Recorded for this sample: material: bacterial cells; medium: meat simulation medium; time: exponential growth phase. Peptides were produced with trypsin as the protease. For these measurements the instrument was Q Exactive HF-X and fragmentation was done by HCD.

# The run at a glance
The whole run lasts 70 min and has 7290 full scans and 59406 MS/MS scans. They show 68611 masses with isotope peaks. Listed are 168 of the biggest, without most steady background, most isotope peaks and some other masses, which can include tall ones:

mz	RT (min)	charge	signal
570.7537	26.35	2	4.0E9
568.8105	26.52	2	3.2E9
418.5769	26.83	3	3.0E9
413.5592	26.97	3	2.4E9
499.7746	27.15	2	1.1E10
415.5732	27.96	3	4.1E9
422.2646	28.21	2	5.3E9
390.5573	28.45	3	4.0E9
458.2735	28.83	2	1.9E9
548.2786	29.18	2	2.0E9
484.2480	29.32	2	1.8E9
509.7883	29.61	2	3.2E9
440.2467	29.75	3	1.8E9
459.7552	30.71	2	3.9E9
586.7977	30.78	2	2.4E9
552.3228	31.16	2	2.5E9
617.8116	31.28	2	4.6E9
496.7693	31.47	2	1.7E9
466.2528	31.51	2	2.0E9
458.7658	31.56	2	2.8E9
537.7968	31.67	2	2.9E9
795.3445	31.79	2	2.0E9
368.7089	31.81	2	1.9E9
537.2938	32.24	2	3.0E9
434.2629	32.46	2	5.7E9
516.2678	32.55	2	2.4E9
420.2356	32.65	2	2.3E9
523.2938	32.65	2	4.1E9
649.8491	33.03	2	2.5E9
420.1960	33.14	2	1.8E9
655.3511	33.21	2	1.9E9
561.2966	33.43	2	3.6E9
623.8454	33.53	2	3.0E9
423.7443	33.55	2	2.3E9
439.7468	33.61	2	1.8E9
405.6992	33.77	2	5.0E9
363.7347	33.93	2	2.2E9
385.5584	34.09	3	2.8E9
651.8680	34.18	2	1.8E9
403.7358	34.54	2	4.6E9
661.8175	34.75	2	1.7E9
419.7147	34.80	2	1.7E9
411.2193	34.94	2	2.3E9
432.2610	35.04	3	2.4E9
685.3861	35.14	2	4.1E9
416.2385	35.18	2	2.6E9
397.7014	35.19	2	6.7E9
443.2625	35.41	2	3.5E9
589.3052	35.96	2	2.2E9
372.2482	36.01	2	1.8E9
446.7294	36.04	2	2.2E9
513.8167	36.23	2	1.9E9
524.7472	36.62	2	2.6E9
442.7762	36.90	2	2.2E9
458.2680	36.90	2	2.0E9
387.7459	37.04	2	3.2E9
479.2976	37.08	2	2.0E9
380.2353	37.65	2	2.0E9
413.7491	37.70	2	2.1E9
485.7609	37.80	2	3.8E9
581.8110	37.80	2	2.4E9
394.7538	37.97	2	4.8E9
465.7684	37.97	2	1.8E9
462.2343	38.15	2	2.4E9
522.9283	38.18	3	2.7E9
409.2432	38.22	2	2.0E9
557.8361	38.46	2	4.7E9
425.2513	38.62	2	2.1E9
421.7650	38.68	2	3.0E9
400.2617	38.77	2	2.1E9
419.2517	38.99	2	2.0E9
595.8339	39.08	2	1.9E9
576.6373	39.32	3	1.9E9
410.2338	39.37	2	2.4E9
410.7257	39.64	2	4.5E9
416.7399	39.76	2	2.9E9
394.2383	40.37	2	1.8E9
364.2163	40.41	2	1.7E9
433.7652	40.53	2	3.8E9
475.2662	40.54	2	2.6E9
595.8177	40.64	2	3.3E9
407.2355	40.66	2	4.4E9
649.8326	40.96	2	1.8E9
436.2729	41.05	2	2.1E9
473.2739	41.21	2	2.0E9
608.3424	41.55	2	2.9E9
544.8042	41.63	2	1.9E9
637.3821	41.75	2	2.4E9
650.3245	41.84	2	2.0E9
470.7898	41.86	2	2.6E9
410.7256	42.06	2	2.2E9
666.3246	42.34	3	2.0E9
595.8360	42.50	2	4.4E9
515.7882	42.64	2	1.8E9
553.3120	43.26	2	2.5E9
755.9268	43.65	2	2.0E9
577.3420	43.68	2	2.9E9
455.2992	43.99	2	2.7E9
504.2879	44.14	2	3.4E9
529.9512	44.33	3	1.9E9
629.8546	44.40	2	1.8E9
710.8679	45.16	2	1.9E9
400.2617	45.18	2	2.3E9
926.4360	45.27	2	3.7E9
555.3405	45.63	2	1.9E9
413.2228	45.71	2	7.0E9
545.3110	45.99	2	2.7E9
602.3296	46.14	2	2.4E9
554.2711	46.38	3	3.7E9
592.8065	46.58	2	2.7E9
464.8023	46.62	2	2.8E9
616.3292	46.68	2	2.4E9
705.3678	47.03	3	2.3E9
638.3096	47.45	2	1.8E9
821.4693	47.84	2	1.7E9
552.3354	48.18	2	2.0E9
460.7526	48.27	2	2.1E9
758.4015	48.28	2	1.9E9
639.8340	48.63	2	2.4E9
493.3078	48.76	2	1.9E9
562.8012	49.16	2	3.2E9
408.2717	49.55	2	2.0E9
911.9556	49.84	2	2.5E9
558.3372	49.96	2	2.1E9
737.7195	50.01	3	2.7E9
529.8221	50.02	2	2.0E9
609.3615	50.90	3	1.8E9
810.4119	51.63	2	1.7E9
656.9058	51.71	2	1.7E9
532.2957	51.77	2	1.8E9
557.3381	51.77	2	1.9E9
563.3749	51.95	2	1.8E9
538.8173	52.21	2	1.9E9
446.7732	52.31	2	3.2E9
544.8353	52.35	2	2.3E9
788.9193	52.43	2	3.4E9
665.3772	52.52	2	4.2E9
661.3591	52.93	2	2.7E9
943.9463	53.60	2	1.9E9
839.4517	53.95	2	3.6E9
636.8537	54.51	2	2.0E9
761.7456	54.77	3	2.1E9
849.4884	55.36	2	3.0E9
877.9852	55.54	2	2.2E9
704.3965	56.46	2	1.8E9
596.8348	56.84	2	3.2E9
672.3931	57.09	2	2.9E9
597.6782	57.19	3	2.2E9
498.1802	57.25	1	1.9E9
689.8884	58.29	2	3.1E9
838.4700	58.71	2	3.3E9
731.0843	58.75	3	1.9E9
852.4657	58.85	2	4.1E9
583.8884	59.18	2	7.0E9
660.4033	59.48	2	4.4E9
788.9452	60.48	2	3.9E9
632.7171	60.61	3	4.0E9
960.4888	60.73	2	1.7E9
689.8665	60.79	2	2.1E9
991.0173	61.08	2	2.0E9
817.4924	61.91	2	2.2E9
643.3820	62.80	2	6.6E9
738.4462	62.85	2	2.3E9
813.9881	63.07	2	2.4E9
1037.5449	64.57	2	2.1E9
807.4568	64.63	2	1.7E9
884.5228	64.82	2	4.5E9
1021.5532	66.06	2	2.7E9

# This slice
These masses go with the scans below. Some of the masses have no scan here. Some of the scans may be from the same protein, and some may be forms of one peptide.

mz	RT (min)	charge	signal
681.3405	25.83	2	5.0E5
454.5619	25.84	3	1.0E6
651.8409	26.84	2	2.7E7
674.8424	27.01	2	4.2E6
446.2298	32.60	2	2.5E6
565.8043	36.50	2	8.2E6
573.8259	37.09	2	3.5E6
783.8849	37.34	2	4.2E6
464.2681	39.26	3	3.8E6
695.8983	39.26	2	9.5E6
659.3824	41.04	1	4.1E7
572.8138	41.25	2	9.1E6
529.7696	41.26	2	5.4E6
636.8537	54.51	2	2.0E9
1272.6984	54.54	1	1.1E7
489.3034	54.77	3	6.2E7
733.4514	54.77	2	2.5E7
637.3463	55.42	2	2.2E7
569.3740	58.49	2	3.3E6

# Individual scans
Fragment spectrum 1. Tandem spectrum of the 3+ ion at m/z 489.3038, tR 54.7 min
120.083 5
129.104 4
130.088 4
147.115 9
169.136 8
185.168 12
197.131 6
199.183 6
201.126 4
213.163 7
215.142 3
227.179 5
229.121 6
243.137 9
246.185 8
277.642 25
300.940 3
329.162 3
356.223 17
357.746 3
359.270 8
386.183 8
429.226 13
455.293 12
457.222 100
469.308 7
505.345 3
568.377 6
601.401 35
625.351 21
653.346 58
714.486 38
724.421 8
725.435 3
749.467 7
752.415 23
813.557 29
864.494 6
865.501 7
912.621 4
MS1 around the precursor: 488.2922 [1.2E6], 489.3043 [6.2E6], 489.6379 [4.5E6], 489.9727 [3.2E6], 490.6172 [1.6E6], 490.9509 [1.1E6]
Sequences that fit: {"RGDGAPVVIIELVK": "secure"}
Source protein: Large ribosomal subunit protein bL17 (rplQ, A0A1D2LJE7)
Peak labels: 129.104 y1-H2O, 130.088 y1-NH3, 147.115 y1, 169.136 int PV-CO, 185.168 int VI-CO, 197.131 int PV, 199.183 int II-CO, 213.163 int VI, 215.142 int IE-CO, 227.179 int II, 243.137 int IE, 246.185 y2, 277.642 b6^2, 329.162 b3, 356.223 int IIE, 357.746 y6^2, 359.270 y3, 386.183 b4, 429.226 a5, 455.293 int VIIE, 457.222 b5, 469.308 int IIEL, 505.345 y9^2, 601.401 y5, 625.351 a7, 653.346 b7, 714.486 y6, 724.421 a8, 752.415 b8, 813.557 y7, 865.501 b9, 912.621 y8

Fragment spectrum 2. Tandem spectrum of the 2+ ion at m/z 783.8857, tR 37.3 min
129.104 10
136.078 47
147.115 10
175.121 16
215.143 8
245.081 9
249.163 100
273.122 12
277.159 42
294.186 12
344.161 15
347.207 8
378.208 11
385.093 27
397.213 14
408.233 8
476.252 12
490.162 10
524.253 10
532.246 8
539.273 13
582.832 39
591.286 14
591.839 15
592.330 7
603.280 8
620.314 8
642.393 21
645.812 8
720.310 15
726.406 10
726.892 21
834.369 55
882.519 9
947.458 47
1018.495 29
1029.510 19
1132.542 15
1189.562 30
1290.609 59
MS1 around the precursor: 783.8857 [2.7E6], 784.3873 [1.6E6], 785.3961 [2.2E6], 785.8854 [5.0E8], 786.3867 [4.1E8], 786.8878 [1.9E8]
Sequences that fit: {"YITGNALNEDETAR": "secure"}
Source protein: GNAT family N-acetyltransferase (BTBSAS_180018, A0A1D2LCM7)
Peak labels: 136.078 imm(Y), 175.121 y1, 215.143 int IT, 245.081 int ED, 249.163 a2, 273.122 int TGN, 277.159 b2, 344.161 int TGNA, 347.207 y3, 378.208 b3, 476.252 y4, 532.246 b5-NH3, 591.286 y5, 603.280 b6-NH3, 620.314 b6, 645.812 y12^2, 834.369 y7, 947.458 y8, 1018.495 y9, 1132.542 y10, 1189.562 y11, 1290.609 y12

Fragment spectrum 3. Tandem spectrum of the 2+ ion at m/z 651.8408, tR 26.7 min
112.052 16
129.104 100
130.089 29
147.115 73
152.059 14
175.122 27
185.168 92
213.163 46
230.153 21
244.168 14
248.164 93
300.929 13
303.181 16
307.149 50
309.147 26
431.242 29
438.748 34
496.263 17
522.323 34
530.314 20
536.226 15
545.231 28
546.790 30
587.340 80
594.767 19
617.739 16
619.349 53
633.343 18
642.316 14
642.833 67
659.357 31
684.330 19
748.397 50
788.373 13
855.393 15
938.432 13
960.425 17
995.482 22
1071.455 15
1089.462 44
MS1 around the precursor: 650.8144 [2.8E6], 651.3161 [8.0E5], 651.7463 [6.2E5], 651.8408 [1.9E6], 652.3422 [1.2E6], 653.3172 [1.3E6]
Sequences that fit: {"E[Dehydrated]VTDKEGNTVTK": "favoured", "EVT[Dehydrated]DKEGNTVTK": "outside chance"}
Source protein: Large ribosomal subunit protein bL17 (rplQ, A0A1D2LJE7)
Peak labels for the leading candidate: 129.104 y1-H2O, 130.089 y1-NH3, 147.115 y1, 230.153 y2-H2O, 248.164 y2, 438.748 y8^2, 496.263 y9^2, 546.790 y10^2, 619.349 y6, 642.833 precursor-H2O^2, 684.330 b6, 748.397 y7, 855.393 b8, 938.432 b9-H2O

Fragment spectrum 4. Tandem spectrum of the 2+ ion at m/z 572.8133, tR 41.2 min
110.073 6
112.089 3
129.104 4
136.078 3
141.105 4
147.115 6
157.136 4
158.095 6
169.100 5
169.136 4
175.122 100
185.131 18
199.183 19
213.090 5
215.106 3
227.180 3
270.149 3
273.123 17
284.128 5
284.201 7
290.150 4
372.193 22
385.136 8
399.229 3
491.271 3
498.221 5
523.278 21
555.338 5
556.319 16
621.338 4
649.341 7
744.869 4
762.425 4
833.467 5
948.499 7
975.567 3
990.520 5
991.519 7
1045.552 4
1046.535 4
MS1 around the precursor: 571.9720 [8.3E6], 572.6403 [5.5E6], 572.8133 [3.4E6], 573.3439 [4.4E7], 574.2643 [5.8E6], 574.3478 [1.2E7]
Sequences that fit: {"VPDAINGVTMK": "secure"}
Source protein: Penicillin-binding transpeptidase domain-containing protein (CNY62_03105, A0A1D2LX13)
Peak labels: 129.104 y1-H2O, 147.115 y1, 169.136 a2, 523.278 y10^2, 649.341 y6, 762.425 y7, 833.467 y8, 948.499 y9, 1045.552 y10

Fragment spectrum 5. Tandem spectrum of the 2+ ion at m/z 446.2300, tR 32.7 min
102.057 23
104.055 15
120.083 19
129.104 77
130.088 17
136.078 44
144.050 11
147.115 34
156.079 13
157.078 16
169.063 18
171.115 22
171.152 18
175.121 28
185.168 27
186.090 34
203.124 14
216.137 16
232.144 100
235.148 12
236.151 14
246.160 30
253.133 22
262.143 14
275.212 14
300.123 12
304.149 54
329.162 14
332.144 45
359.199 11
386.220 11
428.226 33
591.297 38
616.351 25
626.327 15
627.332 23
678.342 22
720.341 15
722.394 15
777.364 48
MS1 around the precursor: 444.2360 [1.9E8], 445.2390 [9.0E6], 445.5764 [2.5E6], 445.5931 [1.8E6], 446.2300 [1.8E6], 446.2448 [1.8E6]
Sequences that fit: no reliable match

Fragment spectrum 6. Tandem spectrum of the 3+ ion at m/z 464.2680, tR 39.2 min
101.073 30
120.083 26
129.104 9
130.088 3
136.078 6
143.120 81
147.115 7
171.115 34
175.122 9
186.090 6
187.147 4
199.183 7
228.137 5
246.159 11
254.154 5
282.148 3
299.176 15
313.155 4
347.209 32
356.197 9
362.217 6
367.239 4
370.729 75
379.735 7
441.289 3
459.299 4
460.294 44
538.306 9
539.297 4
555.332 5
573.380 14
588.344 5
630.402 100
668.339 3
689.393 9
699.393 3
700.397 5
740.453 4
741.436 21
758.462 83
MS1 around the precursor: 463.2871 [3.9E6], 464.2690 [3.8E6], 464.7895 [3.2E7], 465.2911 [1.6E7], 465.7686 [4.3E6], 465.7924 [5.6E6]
Sequences that fit: {"KVVNNFTEALQK": "probable"}
Source protein: Penicillin-binding transpeptidase domain-containing protein (CNY62_03105, A0A1D2LX13)
Peak labels: 101.073 imm(Q), 120.083 imm(F), 129.104 y1-H2O, 130.088 y1-NH3, 147.115 y1, 441.289 b4, 459.299 y4, 538.306 b5-NH3, 555.332 b5, 588.344 y5, 689.393 y6

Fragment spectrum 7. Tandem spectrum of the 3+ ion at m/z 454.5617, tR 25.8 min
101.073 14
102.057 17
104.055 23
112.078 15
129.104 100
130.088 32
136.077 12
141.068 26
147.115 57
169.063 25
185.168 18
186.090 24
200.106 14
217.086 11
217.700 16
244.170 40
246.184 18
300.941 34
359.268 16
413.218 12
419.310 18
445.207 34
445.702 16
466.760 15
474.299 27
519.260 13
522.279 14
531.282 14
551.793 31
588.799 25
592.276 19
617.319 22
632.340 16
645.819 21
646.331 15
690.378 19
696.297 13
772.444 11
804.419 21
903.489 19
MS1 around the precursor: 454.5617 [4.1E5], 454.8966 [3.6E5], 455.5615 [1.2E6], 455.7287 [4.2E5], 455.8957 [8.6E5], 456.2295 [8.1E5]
Sequences that fit: {"ANDEKNSEDIVK": "secure"}
Source protein: Penicillin-binding transpeptidase domain-containing protein (CNY62_03105, A0A1D2LX13)
Peak labels: 102.057 imm(E), 129.104 y1-H2O, 130.088 y1-NH3, 147.115 y1, 169.063 b2-NH3, 186.090 b2, 246.184 y2, 359.268 y3, 466.760 y8^2, 474.299 y4, 522.279 y9-H2O^2, 531.282 y9^2, 588.799 y10^2, 645.819 y11^2, 690.378 y6, 804.419 y7

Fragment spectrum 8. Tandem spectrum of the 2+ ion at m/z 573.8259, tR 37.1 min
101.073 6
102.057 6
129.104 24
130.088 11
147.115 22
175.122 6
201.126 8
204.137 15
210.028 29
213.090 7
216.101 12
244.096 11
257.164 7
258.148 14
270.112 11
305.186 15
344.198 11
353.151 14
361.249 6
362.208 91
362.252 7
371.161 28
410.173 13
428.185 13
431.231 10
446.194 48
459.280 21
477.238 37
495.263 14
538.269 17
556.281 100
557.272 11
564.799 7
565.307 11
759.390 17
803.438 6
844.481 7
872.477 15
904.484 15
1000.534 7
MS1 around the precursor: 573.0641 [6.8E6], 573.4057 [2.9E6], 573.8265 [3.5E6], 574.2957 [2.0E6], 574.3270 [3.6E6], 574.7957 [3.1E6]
Sequences that fit: no confident match

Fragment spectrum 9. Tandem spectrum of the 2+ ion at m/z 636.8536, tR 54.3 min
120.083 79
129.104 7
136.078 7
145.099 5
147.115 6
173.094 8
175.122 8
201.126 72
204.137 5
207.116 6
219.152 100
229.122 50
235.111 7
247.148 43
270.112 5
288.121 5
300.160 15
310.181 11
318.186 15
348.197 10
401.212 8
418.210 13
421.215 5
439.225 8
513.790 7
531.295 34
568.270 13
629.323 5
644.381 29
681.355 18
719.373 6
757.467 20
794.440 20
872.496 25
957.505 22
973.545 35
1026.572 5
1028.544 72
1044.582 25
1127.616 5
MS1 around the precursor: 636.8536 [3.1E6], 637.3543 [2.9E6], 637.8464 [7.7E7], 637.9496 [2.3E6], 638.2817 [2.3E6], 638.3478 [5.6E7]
Sequences that fit: {"DLATDLIINER": "secure"}
Source protein: Large ribosomal subunit protein bL17 (rplQ, A0A1D2LJE7)
Peak labels: 145.099 int AT-CO, 173.094 int AT, 175.122 y1, 201.126 a2, 229.122 b2, 270.112 int ATD-H2O, 288.121 int ATD, 300.160 b3, 401.212 b4, 418.210 y3, 513.790 y9-H2O^2, 531.295 y4, 629.323 b6, 644.381 y5, 757.467 y6, 872.496 y7, 973.545 y8, 1026.572 y9-H2O, 1044.582 y9
Likely co-fragmented peptide: FVAYLIEEYK, 2+, precursor 637.85. Ions: 147.115 y1, 247.148 b2, 310.181 y2, 318.186 b3, 439.225 y3, 568.270 y4, 681.355 y5, 794.440 y6, 957.505 y7, 1028.544 y8, 1127.616 y9

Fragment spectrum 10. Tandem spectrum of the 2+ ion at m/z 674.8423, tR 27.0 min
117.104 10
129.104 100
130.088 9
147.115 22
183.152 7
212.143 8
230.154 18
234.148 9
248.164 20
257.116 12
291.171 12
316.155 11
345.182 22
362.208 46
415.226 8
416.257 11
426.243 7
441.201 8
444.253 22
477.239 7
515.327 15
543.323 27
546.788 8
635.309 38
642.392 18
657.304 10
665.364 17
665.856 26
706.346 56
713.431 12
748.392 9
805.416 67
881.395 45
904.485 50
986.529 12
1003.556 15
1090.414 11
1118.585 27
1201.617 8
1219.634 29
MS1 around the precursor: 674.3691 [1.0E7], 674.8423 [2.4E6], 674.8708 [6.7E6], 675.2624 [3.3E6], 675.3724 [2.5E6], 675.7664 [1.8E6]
Sequences that fit: {"[Formyl]-EVTDKEGNTVTK": "outside chance"}
Source protein: Large ribosomal subunit protein bL17 (rplQ, A0A1D2LJE7), if the peptide is right
Peak labels: 129.104 y1-H2O, 130.088 y1-NH3, 147.115 y1, 230.154 y2-H2O, 248.164 y2, 257.116 b2, 546.788 y10^2, 748.392 y7

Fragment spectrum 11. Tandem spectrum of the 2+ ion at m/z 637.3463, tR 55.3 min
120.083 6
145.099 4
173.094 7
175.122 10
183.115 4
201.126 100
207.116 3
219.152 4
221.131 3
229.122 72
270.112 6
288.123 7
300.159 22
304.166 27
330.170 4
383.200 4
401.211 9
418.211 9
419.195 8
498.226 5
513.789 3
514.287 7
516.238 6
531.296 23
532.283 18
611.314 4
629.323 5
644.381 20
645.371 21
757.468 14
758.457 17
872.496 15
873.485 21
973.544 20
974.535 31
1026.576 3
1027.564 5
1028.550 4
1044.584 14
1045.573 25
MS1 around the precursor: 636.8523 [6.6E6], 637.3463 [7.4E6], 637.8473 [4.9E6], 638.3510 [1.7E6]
Relative to scan 9, this peptide measures about 0.99 Da heavier. Shared peaks include scan 9's b2, b3, b4, b6 and y1. Shifted by that mass: that scan's y3 to 419.195, y4 to 532.283, y5 to 645.371, y6 to 758.457, y7 to 873.485.
Sequences that fit: {"DLATDLIIN[Deamidated]ER": "favoured", "DLATDLIINER via the M+1 peak": "outside chance"}
Source protein: Large ribosomal subunit protein bL17 (rplQ, A0A1D2LJE7)
Peak labels for the leading candidate: 145.099 int AT-CO, 173.094 int AT, 175.122 y1, 201.126 a2, 229.122 b2, 270.112 int ATD-H2O, 288.123 int ATD, 300.159 b3, 304.166 y2, 330.170 int TDL, 383.200 b4-H2O, 401.211 b4, 419.195 y3, 498.226 b5-H2O, 514.287 y9-H2O^2, 516.238 b5, 532.283 y4, 611.314 b6-H2O, 629.323 b6, 645.371 y5, 758.457 y6, 873.485 y7, 974.535 y8, 1027.564 y9-H2O, 1028.550 y9-NH3, 1045.573 y9

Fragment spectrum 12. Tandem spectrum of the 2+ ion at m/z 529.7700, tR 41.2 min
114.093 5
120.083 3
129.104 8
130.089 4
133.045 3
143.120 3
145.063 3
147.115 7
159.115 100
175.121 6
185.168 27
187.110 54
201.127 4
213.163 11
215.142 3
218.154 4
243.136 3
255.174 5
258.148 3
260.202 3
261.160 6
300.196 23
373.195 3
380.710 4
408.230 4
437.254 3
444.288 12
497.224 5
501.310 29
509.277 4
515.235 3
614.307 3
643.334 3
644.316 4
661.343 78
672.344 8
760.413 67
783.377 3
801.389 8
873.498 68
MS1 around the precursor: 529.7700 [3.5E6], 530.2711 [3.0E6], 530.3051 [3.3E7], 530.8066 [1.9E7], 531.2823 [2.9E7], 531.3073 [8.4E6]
Sequences that fit: {"SGLEYTFNK": "probable"}
Source protein: Penicillin-binding transpeptidase domain-containing protein (CNY62_03105, A0A1D2LX13)
Peak labels: 120.083 imm(F), 129.104 y1-H2O, 130.089 y1-NH3, 145.063 b2, 147.115 y1, 258.148 b3, 261.160 y2, 408.230 y3, 509.277 y4, 672.344 y5, 783.377 y6-H2O, 801.389 y6

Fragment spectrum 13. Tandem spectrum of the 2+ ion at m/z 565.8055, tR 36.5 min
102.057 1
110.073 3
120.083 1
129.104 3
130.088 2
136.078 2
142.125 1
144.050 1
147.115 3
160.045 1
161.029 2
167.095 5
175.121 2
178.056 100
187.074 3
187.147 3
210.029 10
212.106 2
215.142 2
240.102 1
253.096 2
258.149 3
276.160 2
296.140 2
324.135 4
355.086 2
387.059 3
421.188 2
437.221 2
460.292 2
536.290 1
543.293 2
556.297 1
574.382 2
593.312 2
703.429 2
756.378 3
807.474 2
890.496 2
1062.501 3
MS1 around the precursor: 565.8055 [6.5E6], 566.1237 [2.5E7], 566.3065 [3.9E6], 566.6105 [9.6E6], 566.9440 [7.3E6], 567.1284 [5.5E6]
Sequences that fit: {"[Carbamidomethyl]-HEIVGYVEK": "uncertain", "H[Carbamidomethyl]EIVGYVEK": "outside chance", "HE[Carbamidomethyl]IVGYVEK": "outside chance"}
Source protein: Large ribosomal subunit protein bL17 (rplQ, A0A1D2LJE7), if the peptide is right
Peak labels for the leading candidate: 102.057 imm(E), 110.073 imm(H), 129.104 y1-H2O, 130.088 y1-NH3, 136.078 imm(Y), 147.115 y1, 167.095 a1, 258.149 y2-H2O, 276.160 y2, 296.140 a2, 324.135 b2, 437.221 b3, 536.290 b4, 593.312 b5, 756.378 b6, 807.474 y7

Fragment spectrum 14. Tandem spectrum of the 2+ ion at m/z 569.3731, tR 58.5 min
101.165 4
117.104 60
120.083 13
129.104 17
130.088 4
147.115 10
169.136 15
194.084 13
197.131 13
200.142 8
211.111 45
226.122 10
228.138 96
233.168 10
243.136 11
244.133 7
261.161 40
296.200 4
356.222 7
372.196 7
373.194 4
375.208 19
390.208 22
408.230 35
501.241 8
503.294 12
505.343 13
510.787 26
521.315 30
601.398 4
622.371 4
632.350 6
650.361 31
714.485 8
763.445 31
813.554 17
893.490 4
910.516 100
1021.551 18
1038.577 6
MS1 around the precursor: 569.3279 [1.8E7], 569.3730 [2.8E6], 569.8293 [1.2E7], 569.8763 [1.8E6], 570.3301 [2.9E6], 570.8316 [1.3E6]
Compared with scan 1, this peptide measures about 328.16 Da lighter. Recurring here: scan 1's y1, y5, y6, y7 and y9^2.
Sequences that fit: {"GAPVVIIELVK": "probable"}
Source protein: Large ribosomal subunit protein bL17 (rplQ, A0A1D2LJE7)
Peak labels: 129.104 y1-H2O, 130.088 y1-NH3, 147.115 y1, 226.122 b3, 505.343 y9^2, 601.398 y5, 714.485 y6, 813.554 y7

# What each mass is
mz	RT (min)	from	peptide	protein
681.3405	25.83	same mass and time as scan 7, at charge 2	ANDEKNSEDIVK	Penicillin-binding transpeptidase domain-containing protein (A0A1D2LX13)
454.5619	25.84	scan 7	ANDEKNSEDIVK	Penicillin-binding transpeptidase domain-containing protein (A0A1D2LX13)
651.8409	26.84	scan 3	E[Dehydrated]VTDKEGNTVTK (site uncertain)	rplQ
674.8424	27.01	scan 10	[Formyl]-EVTDKEGNTVTK (only a guess)	rplQ, if the peptide is right
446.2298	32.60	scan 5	unknown	-
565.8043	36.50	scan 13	[Carbamidomethyl]-HEIVGYVEK (uncertain)	rplQ, if the peptide is right
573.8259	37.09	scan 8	unknown	-
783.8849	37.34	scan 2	YITGNALNEDETAR	GNAT family N-acetyltransferase (A0A1D2LCM7)
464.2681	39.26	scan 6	KVVNNFTEALQK	Penicillin-binding transpeptidase domain-containing protein (A0A1D2LX13)
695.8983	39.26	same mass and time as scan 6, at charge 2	KVVNNFTEALQK	Penicillin-binding transpeptidase domain-containing protein (A0A1D2LX13)
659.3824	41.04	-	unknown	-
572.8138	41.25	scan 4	VPDAINGVTMK	Penicillin-binding transpeptidase domain-containing protein (A0A1D2LX13)
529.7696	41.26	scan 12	SGLEYTFNK	Penicillin-binding transpeptidase domain-containing protein (A0A1D2LX13)
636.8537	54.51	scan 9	DLATDLIINER	rplQ
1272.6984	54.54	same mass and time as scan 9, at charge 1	DLATDLIINER	rplQ
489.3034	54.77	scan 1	RGDGAPVVIIELVK	rplQ
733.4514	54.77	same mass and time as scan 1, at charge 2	RGDGAPVVIIELVK	rplQ
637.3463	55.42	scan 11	DLATDLIIN[Deamidated]ER (uncertain)	rplQ
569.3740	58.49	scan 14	GAPVVIIELVK	rplQ

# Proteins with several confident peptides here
- Scans 1, 3, 9, 11 and 14: 4 peptides of Large ribosomal subunit protein bL17 (rplQ, A0A1D2LJE7). These scans cover residues 19-29, 77-88 and 123-136 of its 136 residues. Scans 10 and 13 may belong here too.
- Scans 4, 6, 7 and 12: 4 peptides of Penicillin-binding transpeptidase domain-containing protein (CNY62_03105, A0A1D2LX13). These scans cover residues 44-55, 70-81, 247-257 and 300-308 of its 679 residues.